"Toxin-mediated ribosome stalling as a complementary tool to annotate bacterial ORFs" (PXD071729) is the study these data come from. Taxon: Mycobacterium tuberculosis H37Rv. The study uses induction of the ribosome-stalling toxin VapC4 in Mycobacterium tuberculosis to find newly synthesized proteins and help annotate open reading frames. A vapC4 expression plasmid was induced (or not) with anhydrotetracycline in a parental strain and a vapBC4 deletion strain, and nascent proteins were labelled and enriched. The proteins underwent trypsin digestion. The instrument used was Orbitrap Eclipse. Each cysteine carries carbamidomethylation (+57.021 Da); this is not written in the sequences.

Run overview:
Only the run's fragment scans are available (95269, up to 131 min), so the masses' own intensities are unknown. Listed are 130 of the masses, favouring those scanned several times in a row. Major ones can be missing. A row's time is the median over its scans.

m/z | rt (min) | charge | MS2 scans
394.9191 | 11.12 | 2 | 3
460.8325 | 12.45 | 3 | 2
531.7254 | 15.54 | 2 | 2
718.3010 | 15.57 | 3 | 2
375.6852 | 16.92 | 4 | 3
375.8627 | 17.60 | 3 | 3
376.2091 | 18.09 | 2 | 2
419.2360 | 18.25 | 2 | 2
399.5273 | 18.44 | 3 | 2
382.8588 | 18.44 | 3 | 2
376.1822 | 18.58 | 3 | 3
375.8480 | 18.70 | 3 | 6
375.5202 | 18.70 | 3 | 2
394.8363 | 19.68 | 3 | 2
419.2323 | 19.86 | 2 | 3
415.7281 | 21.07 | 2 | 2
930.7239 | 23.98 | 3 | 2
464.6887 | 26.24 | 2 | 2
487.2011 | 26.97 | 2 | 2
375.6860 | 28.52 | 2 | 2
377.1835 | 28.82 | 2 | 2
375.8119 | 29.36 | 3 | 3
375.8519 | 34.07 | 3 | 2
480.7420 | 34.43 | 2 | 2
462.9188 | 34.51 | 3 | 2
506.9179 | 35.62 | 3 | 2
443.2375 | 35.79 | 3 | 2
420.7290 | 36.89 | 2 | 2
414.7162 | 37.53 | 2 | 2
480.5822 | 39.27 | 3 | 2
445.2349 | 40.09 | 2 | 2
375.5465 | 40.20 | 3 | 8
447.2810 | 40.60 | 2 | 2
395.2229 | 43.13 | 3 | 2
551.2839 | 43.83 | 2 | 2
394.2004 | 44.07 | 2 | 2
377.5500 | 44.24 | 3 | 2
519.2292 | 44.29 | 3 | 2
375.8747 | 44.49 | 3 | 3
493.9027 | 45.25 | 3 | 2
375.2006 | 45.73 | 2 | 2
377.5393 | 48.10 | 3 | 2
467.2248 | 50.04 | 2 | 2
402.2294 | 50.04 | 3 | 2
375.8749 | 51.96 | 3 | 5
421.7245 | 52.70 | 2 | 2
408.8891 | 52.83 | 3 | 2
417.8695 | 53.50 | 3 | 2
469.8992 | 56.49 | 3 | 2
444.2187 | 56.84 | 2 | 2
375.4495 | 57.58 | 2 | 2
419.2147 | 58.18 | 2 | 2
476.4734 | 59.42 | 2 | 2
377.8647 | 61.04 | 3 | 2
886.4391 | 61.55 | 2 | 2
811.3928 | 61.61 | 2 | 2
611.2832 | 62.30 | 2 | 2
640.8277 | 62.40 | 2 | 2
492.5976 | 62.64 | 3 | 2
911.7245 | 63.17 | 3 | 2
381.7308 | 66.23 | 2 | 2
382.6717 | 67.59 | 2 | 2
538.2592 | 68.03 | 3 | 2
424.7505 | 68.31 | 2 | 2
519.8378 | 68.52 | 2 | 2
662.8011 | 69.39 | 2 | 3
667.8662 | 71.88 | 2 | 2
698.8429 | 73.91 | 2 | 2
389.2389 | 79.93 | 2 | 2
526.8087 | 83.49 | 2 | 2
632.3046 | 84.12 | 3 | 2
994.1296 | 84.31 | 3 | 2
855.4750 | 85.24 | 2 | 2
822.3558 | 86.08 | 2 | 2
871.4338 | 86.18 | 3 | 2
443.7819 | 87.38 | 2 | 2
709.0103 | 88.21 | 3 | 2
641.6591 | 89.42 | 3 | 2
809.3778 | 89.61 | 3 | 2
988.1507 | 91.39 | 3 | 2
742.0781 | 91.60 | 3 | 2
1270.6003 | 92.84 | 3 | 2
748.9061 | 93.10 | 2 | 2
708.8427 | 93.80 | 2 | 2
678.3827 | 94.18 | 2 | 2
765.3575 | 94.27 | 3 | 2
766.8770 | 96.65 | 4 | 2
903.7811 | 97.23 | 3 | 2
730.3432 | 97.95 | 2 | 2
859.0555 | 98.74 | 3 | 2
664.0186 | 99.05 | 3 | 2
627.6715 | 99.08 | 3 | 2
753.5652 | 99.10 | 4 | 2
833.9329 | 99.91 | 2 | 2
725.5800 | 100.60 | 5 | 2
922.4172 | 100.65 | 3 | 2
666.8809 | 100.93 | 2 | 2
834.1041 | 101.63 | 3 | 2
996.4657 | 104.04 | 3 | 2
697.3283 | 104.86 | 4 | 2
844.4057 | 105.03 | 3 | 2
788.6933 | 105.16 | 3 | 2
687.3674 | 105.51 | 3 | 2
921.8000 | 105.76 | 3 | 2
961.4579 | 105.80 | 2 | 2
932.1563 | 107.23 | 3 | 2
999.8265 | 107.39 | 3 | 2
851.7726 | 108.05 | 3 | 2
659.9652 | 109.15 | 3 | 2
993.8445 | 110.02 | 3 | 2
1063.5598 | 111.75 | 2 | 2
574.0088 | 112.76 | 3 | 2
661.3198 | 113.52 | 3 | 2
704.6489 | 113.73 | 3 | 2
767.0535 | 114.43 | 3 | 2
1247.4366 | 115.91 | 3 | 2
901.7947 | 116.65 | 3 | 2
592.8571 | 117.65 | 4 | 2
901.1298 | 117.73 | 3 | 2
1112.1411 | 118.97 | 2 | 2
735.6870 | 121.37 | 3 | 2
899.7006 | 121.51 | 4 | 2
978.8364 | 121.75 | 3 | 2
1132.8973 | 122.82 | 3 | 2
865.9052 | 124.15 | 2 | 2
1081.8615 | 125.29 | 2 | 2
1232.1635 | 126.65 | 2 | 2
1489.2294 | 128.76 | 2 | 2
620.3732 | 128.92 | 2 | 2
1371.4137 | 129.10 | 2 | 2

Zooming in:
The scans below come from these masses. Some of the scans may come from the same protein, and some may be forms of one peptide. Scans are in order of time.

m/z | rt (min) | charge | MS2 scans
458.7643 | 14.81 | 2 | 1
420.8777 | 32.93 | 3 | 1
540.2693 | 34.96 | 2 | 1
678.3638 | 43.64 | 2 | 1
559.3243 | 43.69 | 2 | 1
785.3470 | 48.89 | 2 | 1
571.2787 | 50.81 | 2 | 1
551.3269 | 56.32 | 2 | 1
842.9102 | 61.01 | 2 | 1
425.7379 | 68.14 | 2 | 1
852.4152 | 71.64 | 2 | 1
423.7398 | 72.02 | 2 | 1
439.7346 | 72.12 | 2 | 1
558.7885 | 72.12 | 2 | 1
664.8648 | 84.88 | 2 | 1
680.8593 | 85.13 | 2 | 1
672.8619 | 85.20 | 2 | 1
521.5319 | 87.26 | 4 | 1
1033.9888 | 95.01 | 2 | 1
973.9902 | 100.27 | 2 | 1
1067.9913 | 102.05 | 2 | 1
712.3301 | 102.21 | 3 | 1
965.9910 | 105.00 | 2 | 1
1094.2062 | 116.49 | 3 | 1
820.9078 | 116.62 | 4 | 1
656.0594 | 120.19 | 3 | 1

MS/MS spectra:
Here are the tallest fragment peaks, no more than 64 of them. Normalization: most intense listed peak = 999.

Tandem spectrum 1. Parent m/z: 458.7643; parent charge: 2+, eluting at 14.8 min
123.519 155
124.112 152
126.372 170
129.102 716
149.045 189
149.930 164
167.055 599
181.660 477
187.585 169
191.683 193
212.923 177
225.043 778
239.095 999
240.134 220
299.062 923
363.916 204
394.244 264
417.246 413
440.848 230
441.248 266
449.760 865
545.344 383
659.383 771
ID: EKNKLER (98%)
Peak annotations: b2-H2O 240.134, y6 2+ 394.244, y3 417.246, precursor-H2O 2+ 449.760, y4 545.344, y5 659.383

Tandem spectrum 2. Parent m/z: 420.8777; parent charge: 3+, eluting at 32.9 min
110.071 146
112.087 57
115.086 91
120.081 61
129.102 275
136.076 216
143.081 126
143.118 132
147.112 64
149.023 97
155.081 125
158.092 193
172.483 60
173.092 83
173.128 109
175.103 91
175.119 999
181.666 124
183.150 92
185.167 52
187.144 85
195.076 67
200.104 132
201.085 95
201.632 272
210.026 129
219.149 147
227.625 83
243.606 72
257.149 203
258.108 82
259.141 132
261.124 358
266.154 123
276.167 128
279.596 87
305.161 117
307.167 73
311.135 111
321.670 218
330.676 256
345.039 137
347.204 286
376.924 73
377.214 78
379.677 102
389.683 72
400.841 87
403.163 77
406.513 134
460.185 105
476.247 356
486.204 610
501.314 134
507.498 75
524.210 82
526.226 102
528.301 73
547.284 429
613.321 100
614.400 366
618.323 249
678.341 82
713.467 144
ID: QAQESVAAEATR (99%)
Peak annotations: R-NH3 immonium 112.087, y1-NH3 158.092, y1 175.119, b2 200.104, y2-NH3 259.141, y2 276.167, b3-NH3 311.135, y3 347.204, y4 476.247, b5-H2O 526.226, y5 547.284, y6 618.323

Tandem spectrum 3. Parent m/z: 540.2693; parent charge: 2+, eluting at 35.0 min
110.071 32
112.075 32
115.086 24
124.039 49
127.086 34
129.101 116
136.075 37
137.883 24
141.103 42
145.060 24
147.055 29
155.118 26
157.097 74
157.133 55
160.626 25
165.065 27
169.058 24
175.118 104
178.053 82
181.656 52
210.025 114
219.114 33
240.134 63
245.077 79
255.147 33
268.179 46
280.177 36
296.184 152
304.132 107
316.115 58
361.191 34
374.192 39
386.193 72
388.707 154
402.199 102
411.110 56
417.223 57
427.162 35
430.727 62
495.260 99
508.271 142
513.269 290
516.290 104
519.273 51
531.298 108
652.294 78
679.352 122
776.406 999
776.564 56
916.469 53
ID: VGM[+15.9949]PYVNQR (99%)
Peak annotations: a2 129.101, Y immonium 136.075, b2 157.097, y1 175.118, b3-CH4SO 240.134, b3 304.132, y6 2+ 388.707, y3 417.223, precursor-CH4SO 2+ 508.271, y4 516.290, y5 679.352, y6 776.406, y8-CH4SO 916.469

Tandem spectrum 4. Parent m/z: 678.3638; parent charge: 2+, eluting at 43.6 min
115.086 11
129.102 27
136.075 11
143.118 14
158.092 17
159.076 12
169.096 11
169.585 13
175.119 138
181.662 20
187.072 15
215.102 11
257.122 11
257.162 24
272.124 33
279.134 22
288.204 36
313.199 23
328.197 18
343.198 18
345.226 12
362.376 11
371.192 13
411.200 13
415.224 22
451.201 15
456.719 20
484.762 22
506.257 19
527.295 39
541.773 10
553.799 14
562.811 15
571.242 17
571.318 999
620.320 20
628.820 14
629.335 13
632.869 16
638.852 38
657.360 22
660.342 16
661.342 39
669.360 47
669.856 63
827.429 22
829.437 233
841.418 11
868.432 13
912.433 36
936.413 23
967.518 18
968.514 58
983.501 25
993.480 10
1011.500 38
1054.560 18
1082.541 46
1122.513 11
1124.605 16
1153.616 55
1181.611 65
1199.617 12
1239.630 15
ID: VDGVRPGCAVAVR (99%)
Peak annotations: y1-NH3 158.092, y1 175.119, b2 215.102, y2-NH3 257.162, b3 272.124, int(GVR) 313.199, y3-NH3 328.197, a4 343.198, y3 345.226, b4 371.192, y8 2+ 415.224, b9 2+ 456.719, y9-NH3 2+ 484.762, b10 2+ 506.257, b5 527.295, b11 2+ 541.773, y11-NH3 2+ 562.811, y11 2+ 571.318, y12-NH3 2+ 620.320, y12 2+ 628.820, precursor-H2O 2+ 669.360, precursor-NH3 2+ 669.856, y8 829.437, b9 912.433, y9-NH3 968.514, b10-H2O 993.480, b10 1011.500, b11 1082.541, y11-NH3 1124.605, a12 1153.616, b12 1181.611, y12-NH3 1239.630

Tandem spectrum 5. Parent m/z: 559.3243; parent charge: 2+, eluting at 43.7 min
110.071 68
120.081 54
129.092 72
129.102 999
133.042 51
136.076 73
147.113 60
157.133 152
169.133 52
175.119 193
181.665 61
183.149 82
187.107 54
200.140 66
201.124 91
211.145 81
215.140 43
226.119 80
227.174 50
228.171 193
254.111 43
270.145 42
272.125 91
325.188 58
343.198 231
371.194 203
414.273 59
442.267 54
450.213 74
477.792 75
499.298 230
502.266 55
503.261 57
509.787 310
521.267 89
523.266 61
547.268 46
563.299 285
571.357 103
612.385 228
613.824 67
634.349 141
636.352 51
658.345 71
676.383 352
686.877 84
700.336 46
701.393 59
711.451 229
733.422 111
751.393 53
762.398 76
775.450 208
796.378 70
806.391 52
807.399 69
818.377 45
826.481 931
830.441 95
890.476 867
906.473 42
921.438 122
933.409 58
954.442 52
ID: VKDVIIM[+15.9949]AGR (99%)
Peak annotations: y1 175.119, b2-NH3 211.145, b2 228.171, b3-H2O 325.188, b3 343.198, a4 414.273, b4 442.267, y4 450.213, y9-CH4SO 2+ 477.792, y5-CH4SO 499.298, y9 2+ 509.787, y5 563.299, y6-CH4SO 612.385, y6 676.383, y7-CH4SO 711.451, y7 775.450, y8-CH4SO 826.481, y8 890.476

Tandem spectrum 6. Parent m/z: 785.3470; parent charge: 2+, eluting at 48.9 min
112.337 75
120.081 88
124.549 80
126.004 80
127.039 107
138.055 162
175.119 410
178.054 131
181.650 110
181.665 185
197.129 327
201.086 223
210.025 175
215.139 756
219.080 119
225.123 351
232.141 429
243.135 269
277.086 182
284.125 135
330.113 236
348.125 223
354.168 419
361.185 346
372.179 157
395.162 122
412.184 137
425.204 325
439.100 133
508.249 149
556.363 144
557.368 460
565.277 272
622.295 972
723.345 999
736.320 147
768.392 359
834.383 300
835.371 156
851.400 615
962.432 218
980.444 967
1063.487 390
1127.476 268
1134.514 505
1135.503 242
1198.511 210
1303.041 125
ID: ELEAM[+15.9949]EQTGGFEGR (99%)
Peak annotations: F immonium 120.081, y1 175.119, int(EA) 201.086, a2 215.139, int(AM[+15.9949]) 219.080, b2-H2O 225.123, y2 232.141, b2 243.135, int(M[+15.9949]E) 277.086, int(EAM[+15.9949]-H2O) 330.113, int(EAM[+15.9949]) 348.125, b3-H2O 354.168, y3 361.185, b3 372.179, b4-H2O 425.204, y4 508.249, y5 565.277, y6 622.295, y7 723.345, y8-NH3 834.383, y8 851.400, y9-H2O 962.432, y9 980.444, y10-CH4SO 1063.487, y10 1127.476, y11-CH4SO 1134.514, y11 1198.511

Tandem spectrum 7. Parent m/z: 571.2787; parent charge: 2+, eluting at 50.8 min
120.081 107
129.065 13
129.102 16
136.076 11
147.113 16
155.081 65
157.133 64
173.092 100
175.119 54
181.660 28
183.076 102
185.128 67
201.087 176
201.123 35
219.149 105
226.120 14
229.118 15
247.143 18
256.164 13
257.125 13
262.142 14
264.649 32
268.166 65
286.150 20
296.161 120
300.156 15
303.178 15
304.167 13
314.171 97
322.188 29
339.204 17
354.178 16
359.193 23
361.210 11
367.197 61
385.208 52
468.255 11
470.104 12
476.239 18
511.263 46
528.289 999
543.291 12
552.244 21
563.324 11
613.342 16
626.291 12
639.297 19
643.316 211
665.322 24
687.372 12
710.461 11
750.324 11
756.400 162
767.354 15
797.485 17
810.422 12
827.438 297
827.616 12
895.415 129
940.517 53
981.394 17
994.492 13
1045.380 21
ID: FVGAQYDVDK (90%)
Peak annotations: F immonium 120.081, y1-H2O 129.102, Y immonium 136.076, y1 147.113, a2 219.149, b2 247.143, y2 262.142, b3-H2O 286.150, b3 304.167, y3 361.210, y4 476.239, y5 639.297, y6-NH3 750.324, y6 767.354, y8 895.415, y9 994.492

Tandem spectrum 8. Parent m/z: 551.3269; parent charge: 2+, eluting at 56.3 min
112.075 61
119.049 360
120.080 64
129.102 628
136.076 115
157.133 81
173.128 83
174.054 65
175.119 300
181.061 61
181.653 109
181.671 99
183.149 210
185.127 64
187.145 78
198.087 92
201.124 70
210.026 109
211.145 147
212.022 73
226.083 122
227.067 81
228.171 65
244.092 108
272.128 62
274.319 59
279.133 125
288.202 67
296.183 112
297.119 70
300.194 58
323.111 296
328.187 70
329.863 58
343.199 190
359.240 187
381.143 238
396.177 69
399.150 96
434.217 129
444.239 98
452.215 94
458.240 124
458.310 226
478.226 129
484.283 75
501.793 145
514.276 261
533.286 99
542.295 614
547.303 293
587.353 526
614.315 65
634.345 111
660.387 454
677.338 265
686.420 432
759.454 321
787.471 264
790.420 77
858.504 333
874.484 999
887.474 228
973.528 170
Relative to scan 5, this peptide measures about 15.99 Da lighter. Recurring here: scan 5's b2, b3 and y1. Moved by the same mass: that scan's y4 to 434.217, y5 to 547.303, y6 to 660.387, y7 to 759.454, y8 to 874.484.
ID: VKDVIIMAGR (99%)
Peak annotations: y1 175.119, b2-NH3 211.145, b2 228.171, int(DVI) 328.187, b3 343.199, y4 434.217, y9 2+ 501.793, y5 547.303, y6 660.387, y7 759.454, y8 874.484
Another precursor seems to contribute: QDATVEVAIR/2 at m/z 551.30, with b2 244.092, y2 288.202, y3 359.240, y4 458.310, y5 587.353, y6 686.420, y7 787.471, y8 858.504, y9 973.528

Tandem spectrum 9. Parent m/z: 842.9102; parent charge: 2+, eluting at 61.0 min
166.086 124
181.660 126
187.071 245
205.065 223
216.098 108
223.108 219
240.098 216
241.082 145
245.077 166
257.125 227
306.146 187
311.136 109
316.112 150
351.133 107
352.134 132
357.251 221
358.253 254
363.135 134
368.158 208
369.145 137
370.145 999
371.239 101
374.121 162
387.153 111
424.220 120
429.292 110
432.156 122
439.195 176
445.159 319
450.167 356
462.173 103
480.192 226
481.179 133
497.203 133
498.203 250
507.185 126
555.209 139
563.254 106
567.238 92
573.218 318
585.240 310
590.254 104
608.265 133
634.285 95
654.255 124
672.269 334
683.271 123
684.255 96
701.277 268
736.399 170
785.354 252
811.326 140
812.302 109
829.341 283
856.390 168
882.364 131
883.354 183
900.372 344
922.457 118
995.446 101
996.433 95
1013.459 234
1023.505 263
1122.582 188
ID: TATTGMVTGEPHMPVR (90%)
Peak annotations: y3 371.239, b6 563.254, y6 736.399, y8 922.457, y9 1023.505, y10 1122.582

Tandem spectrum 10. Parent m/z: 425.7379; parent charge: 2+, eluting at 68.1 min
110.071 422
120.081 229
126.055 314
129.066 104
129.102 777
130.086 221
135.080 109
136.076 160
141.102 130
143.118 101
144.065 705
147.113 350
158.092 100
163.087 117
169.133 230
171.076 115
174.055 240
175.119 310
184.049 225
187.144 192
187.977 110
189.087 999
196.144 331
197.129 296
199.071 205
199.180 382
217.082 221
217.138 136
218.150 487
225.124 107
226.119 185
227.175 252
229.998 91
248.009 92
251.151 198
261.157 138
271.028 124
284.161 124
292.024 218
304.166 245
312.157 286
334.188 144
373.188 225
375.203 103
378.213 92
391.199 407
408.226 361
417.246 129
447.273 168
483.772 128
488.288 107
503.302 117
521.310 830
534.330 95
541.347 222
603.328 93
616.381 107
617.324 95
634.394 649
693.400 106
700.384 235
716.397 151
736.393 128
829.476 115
ID: DTLLW[+3.9949]AK (90%)
Peak annotations: y1-H2O 129.102, y1-NH3 130.086, y1 147.113, a2 189.087, b2-H2O 199.071, b2 217.082, y2 218.150, y4 2+ 261.157, b3-H2O 312.157, int(LW[+3.9949]A) 375.203, y3-NH3 391.199, y3 408.226, int(LLW[+3.9949]A) 488.288, y4-H2O 503.302, y4 521.310, y5 634.394

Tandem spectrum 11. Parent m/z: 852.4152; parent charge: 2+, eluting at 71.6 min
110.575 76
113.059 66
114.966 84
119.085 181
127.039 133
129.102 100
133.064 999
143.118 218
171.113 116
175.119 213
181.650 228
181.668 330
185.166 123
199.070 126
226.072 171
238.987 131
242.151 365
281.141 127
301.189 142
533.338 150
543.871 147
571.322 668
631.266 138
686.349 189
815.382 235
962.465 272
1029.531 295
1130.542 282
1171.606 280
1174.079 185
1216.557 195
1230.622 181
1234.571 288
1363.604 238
ID: AVAVESNAFEDPAEVR (99%)
Peak annotations: a2 143.118, b2 171.113, y1 175.119, b3 242.151, y5 571.322, y6 686.349, y8 962.465, y11-H2O 1216.557, y11 1234.571, y12 1363.604

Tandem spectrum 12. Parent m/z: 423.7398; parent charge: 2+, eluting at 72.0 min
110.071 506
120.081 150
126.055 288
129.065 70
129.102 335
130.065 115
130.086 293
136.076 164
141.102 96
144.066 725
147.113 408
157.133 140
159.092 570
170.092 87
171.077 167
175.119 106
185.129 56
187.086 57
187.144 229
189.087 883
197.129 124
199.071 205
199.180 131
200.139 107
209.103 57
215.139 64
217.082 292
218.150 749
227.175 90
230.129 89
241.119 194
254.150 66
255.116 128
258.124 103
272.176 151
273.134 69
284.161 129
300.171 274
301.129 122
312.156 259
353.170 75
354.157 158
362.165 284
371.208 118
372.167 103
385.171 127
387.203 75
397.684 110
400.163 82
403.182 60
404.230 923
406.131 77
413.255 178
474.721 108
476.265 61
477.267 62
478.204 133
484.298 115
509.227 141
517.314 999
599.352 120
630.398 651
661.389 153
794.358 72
Against scan 10, the neutral mass is about 4.00 Da lighter. Shared peaks include that scan's b2, y1 and y2. Moved by the same mass: that scan's y3 to 404.230, y4 to 517.314, y5 to 630.398.
ID: DTLLWAK (99%)
Peak annotations: y1-H2O 129.102, y1-NH3 130.086, y1 147.113, W immonium 159.092, int(TL-CO) 187.144, a2 189.087, int(TL-H2O) 197.129, b2-H2O 199.071, int(LL-CO) 199.180, y2-H2O 200.139, int(TL) 215.139, b2 217.082, y2 218.150, int(LL) 227.175, int(WA-CO) 230.129, int(WA) 258.124, int(LW-CO) 272.176, int(LW) 300.171, b3-H2O 312.156, int(LWA) 371.208, y3-NH3 387.203, y3 404.230, int(LLW) 413.255, y4 517.314, y5 630.398

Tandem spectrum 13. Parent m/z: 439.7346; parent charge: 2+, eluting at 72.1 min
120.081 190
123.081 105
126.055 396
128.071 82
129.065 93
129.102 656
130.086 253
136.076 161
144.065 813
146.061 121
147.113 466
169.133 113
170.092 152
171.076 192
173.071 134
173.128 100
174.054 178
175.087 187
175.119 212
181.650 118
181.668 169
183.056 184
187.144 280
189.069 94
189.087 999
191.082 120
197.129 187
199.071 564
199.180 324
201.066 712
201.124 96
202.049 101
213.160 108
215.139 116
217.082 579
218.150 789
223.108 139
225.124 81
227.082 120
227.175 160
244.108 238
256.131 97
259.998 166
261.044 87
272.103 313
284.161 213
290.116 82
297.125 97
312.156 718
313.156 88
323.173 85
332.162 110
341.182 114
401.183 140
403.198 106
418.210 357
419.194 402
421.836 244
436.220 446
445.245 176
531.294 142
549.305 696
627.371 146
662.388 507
Against scan 12, the neutral mass is about 31.99 Da heavier. Shared peaks include scan 12's b2, y1 and y2. Shifted by that mass: scan 12's y3 to 436.220, y4 to 549.305, y5 to 662.388.
ID: DTLLW[+31.9898]AK (90%)
Peak annotations: y1-H2O 129.102, y1-NH3 130.086, y1 147.113, a2 189.087, b2-H2O 199.071, y2-NH3 201.124, b2 217.082, y2 218.150, b3-H2O 312.156, int(LW[+31.9898]A) 403.198, y3-H2O 418.210, y3-NH3 419.194, y3 436.220, int(LLW[+31.9898]) 445.245, y4-H2O 531.294, y4 549.305, y5 662.388

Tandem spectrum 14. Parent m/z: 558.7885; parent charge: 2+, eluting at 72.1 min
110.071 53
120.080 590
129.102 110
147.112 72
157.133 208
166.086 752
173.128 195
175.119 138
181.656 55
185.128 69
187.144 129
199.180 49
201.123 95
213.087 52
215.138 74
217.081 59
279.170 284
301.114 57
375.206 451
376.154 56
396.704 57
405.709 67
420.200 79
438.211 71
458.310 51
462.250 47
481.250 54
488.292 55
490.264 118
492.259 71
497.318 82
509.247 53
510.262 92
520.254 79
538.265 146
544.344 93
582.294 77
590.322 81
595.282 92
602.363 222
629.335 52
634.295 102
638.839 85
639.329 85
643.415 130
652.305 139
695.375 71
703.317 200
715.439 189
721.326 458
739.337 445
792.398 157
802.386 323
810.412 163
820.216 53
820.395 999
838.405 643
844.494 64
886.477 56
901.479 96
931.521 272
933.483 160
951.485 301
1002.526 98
ID: ETVAHGGSVLF (99%)
Peak annotations: H immonium 110.071, F immonium 120.080, y1 166.086, int(TV-CO) 173.128, int(TV) 201.123, b2-H2O 213.087, y2 279.170, b5-H2O 520.254, b5 538.265, b6 595.282, b7-H2O 634.295, b7 652.305, b8-H2O 721.326, b8 739.337, a9 810.412, b9-H2O 820.395, b9 838.405, y9 886.477, b10-H2O 933.483, b10 951.485

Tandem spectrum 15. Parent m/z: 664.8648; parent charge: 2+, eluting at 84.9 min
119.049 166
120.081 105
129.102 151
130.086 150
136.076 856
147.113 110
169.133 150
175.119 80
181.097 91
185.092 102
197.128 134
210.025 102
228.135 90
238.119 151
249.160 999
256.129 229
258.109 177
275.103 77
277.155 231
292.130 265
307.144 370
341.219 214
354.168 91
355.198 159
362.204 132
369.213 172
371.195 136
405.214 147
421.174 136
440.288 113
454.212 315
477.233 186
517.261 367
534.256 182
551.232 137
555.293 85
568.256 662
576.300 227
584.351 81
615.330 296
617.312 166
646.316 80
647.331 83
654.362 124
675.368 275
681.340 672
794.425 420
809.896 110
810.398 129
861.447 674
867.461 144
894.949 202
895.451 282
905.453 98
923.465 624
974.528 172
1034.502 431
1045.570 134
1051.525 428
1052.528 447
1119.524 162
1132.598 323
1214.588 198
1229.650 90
ID: VPSAIWVVDTNK (99%)
Peak annotations: y1-H2O 129.102, y1-NH3 130.086, y1 147.113, a2 169.133, b2 197.128, int(PSA-H2O) 238.119, int(PSA) 256.129, b4 355.198, y3 362.204, int(PSAI) 369.213, y4 477.233, int(PSAIW) 555.293, y5 576.300, y11 2+ 615.330, b6 654.362, y6 675.368, y7 861.447, y8 974.528, y9 1045.570, y10 1132.598, y11 1229.650
Another precursor seems to contribute: IYQEIINFCK/2 at m/z 664.34, with b2 277.155, y2 307.144, b3 405.214, y3 454.212, b4 534.256, y4 568.256, y5 681.340, y6 794.425, y7 923.465, y8 1051.525, y9 1214.588

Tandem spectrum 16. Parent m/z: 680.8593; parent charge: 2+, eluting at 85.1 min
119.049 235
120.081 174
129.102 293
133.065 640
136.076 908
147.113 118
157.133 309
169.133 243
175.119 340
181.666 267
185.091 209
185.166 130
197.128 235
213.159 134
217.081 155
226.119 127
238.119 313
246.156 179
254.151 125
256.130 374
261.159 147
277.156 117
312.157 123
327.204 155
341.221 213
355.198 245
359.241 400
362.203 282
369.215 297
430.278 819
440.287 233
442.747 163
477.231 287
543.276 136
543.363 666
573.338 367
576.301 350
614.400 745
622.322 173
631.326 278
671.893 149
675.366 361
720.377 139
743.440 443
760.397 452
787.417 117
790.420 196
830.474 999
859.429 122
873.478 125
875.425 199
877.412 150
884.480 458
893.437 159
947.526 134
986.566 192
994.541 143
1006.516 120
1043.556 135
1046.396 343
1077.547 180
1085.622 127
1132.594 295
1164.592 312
Compared with scan 15, this peptide measures about 31.99 Da heavier. Shared peaks include that scan's b2, b4, y1, y3, y4, y5 and y6. Moved by the same mass, divided by the ion's charge: scan 15's y7 to 893.437, y8 to 1006.516, y9 to 1077.547, y10 to 1164.592, y11 2+ to 631.326.
ID: VPSAIW[+31.9898]VVDTNK (90%)
Peak annotations: y1-H2O 129.102, y1 147.113, a2 169.133, b2 197.128, int(PSA-H2O) 238.119, int(PSA) 256.130, y2 261.159, a4 327.204, b4 355.198, y3 362.203, int(PSAI) 369.215, y4 477.231, y5 576.301, y11-H2O 2+ 622.322, y11 2+ 631.326, y6 675.366, y7-H2O 875.425, b8 884.480, y7 893.437, y8 1006.516, y9 1077.547, y10 1164.592

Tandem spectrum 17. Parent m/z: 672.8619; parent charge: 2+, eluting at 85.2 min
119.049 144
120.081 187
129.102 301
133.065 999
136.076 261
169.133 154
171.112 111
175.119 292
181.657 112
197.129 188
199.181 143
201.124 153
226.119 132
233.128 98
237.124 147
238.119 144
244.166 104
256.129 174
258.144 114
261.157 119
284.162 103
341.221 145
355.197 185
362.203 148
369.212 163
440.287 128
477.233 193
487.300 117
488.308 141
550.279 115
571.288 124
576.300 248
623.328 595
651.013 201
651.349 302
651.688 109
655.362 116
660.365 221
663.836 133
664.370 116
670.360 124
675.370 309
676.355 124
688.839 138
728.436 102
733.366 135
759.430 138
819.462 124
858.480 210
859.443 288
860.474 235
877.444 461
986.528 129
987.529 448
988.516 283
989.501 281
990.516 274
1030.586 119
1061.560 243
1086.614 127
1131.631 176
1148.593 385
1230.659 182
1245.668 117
Against scan 15, this peptide measures about 15.99 Da heavier. The peaks in common include scan 15's b2, b4, y3, y4, y5 and y6. Shifted by that mass: scan 15's b6 to 670.360, y7 to 877.444, y8 to 990.516, y9 to 1061.560, y10 to 1148.593.
ID: VPSAIW[+15.9949]VVDTNK (90%)
Peak annotations: y1-H2O 129.102, a2 169.133, b2 197.129, int(PSA-H2O) 238.119, int(PSA) 256.129, y2 261.157, b3 284.162, b4 355.197, y3 362.203, int(PSAI) 369.212, y4 477.233, int(PSAIW[+15.9949]) 571.288, y5 576.300, y11 2+ 623.328, b6 670.360, y6 675.370, y7-H2O 859.443, y7 877.444, y8 990.516, y9 1061.560, y10 1148.593, y11 1245.668

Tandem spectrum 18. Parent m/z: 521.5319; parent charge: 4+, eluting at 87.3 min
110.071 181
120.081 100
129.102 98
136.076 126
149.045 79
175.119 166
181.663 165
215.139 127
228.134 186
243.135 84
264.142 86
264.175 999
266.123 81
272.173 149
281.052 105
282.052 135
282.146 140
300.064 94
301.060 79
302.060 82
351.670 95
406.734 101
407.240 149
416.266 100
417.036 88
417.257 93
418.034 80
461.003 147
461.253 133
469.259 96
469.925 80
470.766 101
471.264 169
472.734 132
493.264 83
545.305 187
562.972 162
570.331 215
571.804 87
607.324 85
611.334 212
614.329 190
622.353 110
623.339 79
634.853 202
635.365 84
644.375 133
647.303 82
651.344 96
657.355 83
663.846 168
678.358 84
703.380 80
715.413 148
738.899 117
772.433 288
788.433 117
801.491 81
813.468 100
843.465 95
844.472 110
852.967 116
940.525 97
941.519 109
ID: IEHQVAHEVVAEVDVRPR (99%)
Peak annotations: H immonium 110.071, y1 175.119, a2 215.139, int(QV) 228.134, b2 243.135, y4 2+ 264.175, int(HQ) 266.123, y2 272.173, y16 4+ 461.003, y16 4+ isotope 461.253, y12 3+ 469.259, y8 2+ 471.264, b8 2+ 472.734, y17 4+ 493.264, y10 2+ 570.331, b10 2+ 571.804, b5 607.324, y16 3+ 614.329, y11 2+ 634.853, y17 3+ 657.355, b6 678.358, y12 2+ 703.380, y13 2+ 738.899, y14 2+ 788.433, y15-H2O 2+ 843.465, y8 941.519

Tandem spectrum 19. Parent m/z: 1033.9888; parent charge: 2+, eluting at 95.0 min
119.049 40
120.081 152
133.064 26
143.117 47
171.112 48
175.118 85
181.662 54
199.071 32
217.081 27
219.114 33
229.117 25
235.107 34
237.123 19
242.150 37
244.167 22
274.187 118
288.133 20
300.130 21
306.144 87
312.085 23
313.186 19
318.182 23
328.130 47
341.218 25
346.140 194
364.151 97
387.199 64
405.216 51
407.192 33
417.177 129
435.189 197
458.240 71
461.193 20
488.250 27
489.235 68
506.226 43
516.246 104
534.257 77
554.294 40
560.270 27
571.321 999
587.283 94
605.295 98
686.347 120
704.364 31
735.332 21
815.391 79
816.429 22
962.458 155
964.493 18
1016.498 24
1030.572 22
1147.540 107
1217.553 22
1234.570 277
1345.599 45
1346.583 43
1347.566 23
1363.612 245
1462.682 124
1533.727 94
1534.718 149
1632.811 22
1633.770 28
Relative to scan 11, the neutral mass is about 363.15 Da heavier. Recurring here: that scan's y1, y5, y6, y8, y11 and y12. Shifted by that mass: scan 11's b2 to 534.257 (b5 here), b3 to 605.295 (b6 here).
ID: ESFAVAVESNAFEDPAEVR (99%)
Peak annotations: F immonium 120.081, int(AV-CO) 143.117, int(AV) 171.112, y1 175.118, b2-H2O 199.071, b2 217.081, int(FA) 219.114, int(VE) 229.117, int(SF) 235.107, int(AVA) 242.150, y2 274.187, int(SFA-H2O) 288.133, int(SFA) 306.144, int(FAV) 318.182, int(AVAV) 341.218, b3-H2O 346.140, b3 364.151, int(SFAV) 405.216, a4 407.192, b4-H2O 417.177, b4 435.189, b5-H2O 516.246, b5 534.257, y5-NH3 554.294, y5 571.321, b6-H2O 587.283, b6 605.295, y6 686.347, b7 704.364, y7 815.391, y8 962.458, y10 1147.540, y11-NH3 1217.553, y11 1234.570, y12-H2O 1345.599, y12-NH3 1346.583, y12 1363.612, y13 1462.682, y14 1533.727, y14 isotope 1534.718

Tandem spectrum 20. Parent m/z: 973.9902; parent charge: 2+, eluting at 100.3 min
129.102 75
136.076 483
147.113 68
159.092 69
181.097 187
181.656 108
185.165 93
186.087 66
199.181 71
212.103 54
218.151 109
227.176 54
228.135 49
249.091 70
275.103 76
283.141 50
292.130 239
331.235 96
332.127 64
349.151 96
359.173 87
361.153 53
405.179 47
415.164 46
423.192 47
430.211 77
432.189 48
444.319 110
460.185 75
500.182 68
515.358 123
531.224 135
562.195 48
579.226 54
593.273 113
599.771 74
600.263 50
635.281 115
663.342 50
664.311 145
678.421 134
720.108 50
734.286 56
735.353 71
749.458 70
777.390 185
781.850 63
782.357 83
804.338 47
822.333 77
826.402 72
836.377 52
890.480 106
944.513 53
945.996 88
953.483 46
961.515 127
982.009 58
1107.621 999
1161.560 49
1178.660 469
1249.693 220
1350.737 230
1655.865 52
ID: YQGTM[+15.9949]TAAPNFAYALLAK (99%)
Peak annotations: y1-H2O 129.102, Y immonium 136.076, y1 147.113, int(QG) 186.087, int(LL-CO) 199.181, int(PN) 212.103, y2 218.151, int(LL) 227.176, int(TM[+15.9949]) 249.091, b2-NH3 275.103, int(APN) 283.141, b2 292.130, y3 331.235, b3-NH3 332.127, b3 349.151, int(PNF) 359.173, int(APNF) 430.211, b4-H2O 432.189, y4 444.319, y5 515.358, b5-H2O 579.226, int(PNFAY) 593.273, int(PNFAYA) 664.311, y6 678.421, y7 749.458, y10 1107.621, y11 1178.660, y12 1249.693, y13 1350.737

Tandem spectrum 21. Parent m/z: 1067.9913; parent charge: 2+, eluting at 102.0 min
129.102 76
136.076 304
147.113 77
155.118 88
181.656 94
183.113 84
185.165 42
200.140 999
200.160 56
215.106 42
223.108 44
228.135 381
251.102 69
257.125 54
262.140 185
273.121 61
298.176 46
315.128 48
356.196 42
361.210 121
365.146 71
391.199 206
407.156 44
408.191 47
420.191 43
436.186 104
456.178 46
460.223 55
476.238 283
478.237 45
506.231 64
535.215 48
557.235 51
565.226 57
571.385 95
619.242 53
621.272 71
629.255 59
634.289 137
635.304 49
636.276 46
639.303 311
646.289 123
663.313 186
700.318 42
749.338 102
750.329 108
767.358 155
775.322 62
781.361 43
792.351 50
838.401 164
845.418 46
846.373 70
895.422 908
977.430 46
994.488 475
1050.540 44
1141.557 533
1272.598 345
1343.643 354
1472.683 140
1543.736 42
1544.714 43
Relative to scan 7, the neutral mass is about 993.43 Da heavier. The peaks in common include scan 7's y1, y2, y3, y4, y5, y6, y8 and y9.
ID: NIYSNAEAMFVGAQYDVDK (99%)
Peak annotations: y1-H2O 129.102, Y immonium 136.076, y1 147.113, a2 200.140, int(YS-CO) 223.108, b2 228.135, int(YS) 251.102, int(GAQ) 257.125, y2 262.140, int(SNA) 273.121, int(VGAQ) 356.196, y3 361.210, int(YSN) 365.146, b3 391.199, int(QYD) 407.156, int(GAQY) 420.191, int(YSNA) 436.186, b4-H2O 460.223, y4 476.238, b4 478.237, y5 639.303, b6-NH3 646.289, b6 663.313, y6-H2O 749.338, y6-NH3 750.329, y6 767.358, b7-NH3 775.322, b7 792.351, y7 838.401, b8-NH3 846.373, y8 895.422, y9 994.488, y10 1141.557, y11 1272.598, y12 1343.643, y13 1472.683, y14 1543.736

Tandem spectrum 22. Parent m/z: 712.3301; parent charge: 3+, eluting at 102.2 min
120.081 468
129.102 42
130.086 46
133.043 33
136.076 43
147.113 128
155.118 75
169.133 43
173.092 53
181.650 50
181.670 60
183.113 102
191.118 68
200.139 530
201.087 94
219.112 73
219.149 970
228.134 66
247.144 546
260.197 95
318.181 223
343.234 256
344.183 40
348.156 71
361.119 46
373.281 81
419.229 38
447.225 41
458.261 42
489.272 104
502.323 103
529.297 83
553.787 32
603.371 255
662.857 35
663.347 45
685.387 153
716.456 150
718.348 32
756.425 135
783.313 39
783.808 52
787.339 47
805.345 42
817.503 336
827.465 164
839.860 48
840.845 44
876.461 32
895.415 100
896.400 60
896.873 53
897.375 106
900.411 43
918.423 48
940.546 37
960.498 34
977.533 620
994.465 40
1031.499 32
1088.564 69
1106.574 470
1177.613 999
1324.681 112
The same neutral mass as scan 21, at another charge and at about the same time. Recurring here: that scan's b2, y1 and y8.
ID: NIYSNAEAMFVGAQYDVDK (60%)
Peak annotations: F immonium 120.081, y1-H2O 129.102, y1-NH3 130.086, Y immonium 136.076, y1 147.113, a2 200.139, b2 228.134, y3-NH3 344.183, y8 895.415, y9 994.465

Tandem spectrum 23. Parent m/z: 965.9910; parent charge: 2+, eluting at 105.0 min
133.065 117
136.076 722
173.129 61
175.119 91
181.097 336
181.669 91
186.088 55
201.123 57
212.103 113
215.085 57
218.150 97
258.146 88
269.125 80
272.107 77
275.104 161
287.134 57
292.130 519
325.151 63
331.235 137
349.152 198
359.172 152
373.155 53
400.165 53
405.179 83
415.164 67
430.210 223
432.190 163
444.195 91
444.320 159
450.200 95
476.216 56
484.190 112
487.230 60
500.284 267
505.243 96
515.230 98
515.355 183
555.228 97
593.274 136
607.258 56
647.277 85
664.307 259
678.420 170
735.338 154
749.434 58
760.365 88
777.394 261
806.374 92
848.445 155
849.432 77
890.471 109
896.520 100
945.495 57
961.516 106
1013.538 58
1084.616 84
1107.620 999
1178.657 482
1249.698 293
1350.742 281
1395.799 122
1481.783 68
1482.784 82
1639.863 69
Against scan 20, the neutral mass is about 16.00 Da lighter. Recurring here: scan 20's y3, y4, y5, y6, y10, y11, y12 and y13.
ID: YQGTMTAAPNFAYALLAK (99%)
Peak annotations: Y immonium 136.076, int(QG) 186.088, y2-NH3 201.123, int(PN) 212.103, y2 218.150, int(QGT-H2O) 269.125, b2-NH3 275.104, int(QGT) 287.134, b2 292.130, y3 331.235, b3 349.152, int(PNF) 359.172, int(TMTA) 405.179, int(APNF) 430.210, b4-H2O 432.190, y4 444.320, b4 450.200, y5 515.355, int(PNFAY) 593.274, int(PNFAYA) 664.307, y6 678.420, y8 896.520, y10 1107.620, y11 1178.657, y12 1249.698, y13 1350.742, y14 1481.783, y14 isotope 1482.784, y16 1639.863

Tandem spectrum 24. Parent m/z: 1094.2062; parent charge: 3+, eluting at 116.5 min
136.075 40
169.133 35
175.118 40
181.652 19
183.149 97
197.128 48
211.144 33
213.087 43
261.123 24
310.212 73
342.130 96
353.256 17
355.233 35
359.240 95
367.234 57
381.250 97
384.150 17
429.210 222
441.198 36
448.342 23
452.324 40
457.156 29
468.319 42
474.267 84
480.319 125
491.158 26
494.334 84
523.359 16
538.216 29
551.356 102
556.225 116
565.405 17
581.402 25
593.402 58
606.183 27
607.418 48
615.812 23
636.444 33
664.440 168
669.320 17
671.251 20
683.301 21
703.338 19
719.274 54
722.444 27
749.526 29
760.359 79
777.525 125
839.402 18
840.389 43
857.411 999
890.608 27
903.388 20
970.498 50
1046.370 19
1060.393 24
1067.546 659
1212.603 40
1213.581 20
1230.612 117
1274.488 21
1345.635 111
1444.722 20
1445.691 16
ID: LGIPVIAILDTNCDPDEVDYPIPGNDDAIR (99%)
Peak annotations: Y immonium 136.075, int(PV-CO) 169.133, y1 175.118, int(IP-CO) 183.149, int(PV) 197.128, int(IP) 211.144, int(DP) 213.087, int(YP) 261.123, int(IPV) 310.212, int(PDE) 342.130, a4 353.256, y3 359.240, int(GIPV) 367.234, b4 381.250, int(PGND) 384.150, y8 2+ 429.210, int(PDEV) 441.198, a5 452.324, int(DPDE) 457.156, y4 474.267, b5 480.319, int(DTNC) 491.158, int(PVIAI) 494.334, int(PDEVD) 556.225, a6 565.405, b6 593.402, int(PVIAIL) 607.418, y11 2+ 615.812, a7 636.444, b7 664.440, y6 703.338, a8 749.526, y7 760.359, b8 777.525, y8-H2O 839.402, y8-NH3 840.389, y8 857.411, b9 890.608, y9 970.498, y10 1067.546, y11-H2O 1212.603, y11-NH3 1213.581, y11 1230.612, y12 1345.635

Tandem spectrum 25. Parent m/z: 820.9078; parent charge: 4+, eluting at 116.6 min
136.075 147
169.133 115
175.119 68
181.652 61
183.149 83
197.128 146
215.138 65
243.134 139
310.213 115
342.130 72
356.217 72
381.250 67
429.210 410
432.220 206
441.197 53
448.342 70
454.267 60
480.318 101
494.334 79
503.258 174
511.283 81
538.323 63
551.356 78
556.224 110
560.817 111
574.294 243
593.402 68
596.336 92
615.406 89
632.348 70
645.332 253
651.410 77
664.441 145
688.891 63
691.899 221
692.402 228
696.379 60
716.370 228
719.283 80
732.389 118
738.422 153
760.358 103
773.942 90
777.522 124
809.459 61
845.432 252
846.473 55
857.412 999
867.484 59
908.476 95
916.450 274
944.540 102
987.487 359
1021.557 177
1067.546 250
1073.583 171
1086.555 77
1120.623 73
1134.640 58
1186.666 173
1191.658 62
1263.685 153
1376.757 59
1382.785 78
Same neutral mass as scan 24, at another charge and at about the same time. Recurring here: scan 24's b6, b7, b8, y1, y7, y8, y8 2+ and y10.
ID: LGIPVIAILDTNCDPDEVDYPIPGNDDAIR (90%)
Peak annotations: Y immonium 136.075, y1 175.119, int(IPV) 310.213, int(PDE) 342.130, b4 381.250, y8 2+ 429.210, int(PDEV) 441.197, b5 480.318, int(PVIAI) 494.334, int(PDEVD) 556.224, b6 593.402, b7 664.441, y7 760.358, b8 777.522, y8 857.412, y10 1067.546
Another precursor seems to contribute: ELLPVVDTPGIELVAAEAAAAGAER/3 at m/z 821.44, with b2 243.134, b3 356.217, y4 432.220, y5 503.258, y6 574.294, y7 645.332, b6 651.410, y8 716.370, b8 867.484, y10 916.450, y11 987.487, b10 1021.557, y12 1086.555, b11 1134.640, b12 1263.685

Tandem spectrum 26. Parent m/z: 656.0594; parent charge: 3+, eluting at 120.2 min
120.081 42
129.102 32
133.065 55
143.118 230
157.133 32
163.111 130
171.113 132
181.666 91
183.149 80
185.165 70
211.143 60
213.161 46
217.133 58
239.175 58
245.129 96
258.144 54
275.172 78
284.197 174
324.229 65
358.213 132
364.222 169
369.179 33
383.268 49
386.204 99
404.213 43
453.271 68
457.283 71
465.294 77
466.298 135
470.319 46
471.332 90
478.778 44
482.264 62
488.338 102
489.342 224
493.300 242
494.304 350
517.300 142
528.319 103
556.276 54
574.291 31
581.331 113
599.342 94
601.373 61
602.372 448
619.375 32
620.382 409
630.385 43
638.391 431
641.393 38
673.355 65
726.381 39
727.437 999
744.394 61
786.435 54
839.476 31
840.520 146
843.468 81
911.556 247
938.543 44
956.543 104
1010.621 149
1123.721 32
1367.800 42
ID: AVIVSEPFLVAIPILEQK (99%)
Peak annotations: F immonium 120.081, y1-H2O 129.102, a2 143.118, b2 171.113, int(IP-CO) 183.149, int(VI-CO) 185.165, int(IP) 211.143, int(VI) 213.161, int(PF-CO) 217.133, int(PF) 245.129, y2-NH3 258.144, y2 275.172, b3 284.197, int(IPI) 324.229, int(PFL) 358.213, y6 2+ 364.222, b4 383.268, y3-H2O 386.204, y3 404.213, int(PILE) 453.271, int(PFLV) 457.283, y4 517.300, int(PFLVA) 528.319, b6-H2O 581.331, b6 599.342, y5 630.385, y6 727.437, y7 840.520, b8 843.468, y8 911.556, b9-H2O 938.543, b9 956.543, y9 1010.621, y10 1123.721

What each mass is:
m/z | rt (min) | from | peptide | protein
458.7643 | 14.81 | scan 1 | EKNKLER | rpsB
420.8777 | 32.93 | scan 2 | QAQESVAAEATR | rpsB
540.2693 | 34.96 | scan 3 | VGM[+15.9949]PYVNQR | rpsB
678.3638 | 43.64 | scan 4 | VDGVRPGCAVAVR | pks16
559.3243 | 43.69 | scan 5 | VKDVIIM[+15.9949]AGR | pks16
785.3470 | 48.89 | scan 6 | ELEAM[+15.9949]EQTGGFEGR | rpsB
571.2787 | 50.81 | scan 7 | FVGAQYDVDK | pks16
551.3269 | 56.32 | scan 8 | VKDVIIMAGR | pks16
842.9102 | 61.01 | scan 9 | TATTGMVTGEPHMPVR | pks16
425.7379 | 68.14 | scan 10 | DTLLW[+3.9949]AK | pks16
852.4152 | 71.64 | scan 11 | AVAVESNAFEDPAEVR | pks16
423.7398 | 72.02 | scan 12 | DTLLWAK | pks16
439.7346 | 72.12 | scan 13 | DTLLW[+31.9898]AK | pks16
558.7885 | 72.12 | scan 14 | ETVAHGGSVLF | rpsB
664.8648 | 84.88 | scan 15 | VPSAIWVVDTNK | rpsB
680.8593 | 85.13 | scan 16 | VPSAIW[+31.9898]VVDTNK | rpsB
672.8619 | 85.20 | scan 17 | VPSAIW[+15.9949]VVDTNK | rpsB
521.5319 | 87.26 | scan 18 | IEHQVAHEVVAEVDVRPR | pks16
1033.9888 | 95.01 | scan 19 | ESFAVAVESNAFEDPAEVR | pks16
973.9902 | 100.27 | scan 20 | YQGTM[+15.9949]TAAPNFAYALLAK | pks16
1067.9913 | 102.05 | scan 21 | NIYSNAEAMFVGAQYDVDK | pks16
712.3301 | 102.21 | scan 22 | NIYSNAEAMFVGAQYDVDK (uncertain) | pks16, if the peptide is right
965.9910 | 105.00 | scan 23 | YQGTMTAAPNFAYALLAK | pks16
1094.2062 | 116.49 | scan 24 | LGIPVIAILDTNCDPDEVDYPIPGNDDAIR | rpsB
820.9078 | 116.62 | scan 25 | LGIPVIAILDTNCDPDEVDYPIPGNDDAIR | rpsB
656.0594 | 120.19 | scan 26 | AVIVSEPFLVAIPILEQK | pks16

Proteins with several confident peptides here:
- Scans 1, 2, 3, 6, 14, 15, 16, 17, 24 and 25: 7 peptides of Small ribosomal subunit protein uS2 (rpsB, P9WH39). These scans cover residues 59-69, 75-95, 116-129, 140-146, 157-168 and 179-208 of its 287 residues.
- Scans 4, 5, 7, 8, 9, 10, 11, 12, 13, 18, 19, 20, 21, 23 and 26: 11 peptides of Putative ligase Rv1013 (pks16, O05598). These scans cover residues 14-29, 111-128, 176-194, 234-240, 245-262, 436-445, 459-471, 479-497 and 499-516 of its 544 residues. Scan 22 may belong here too.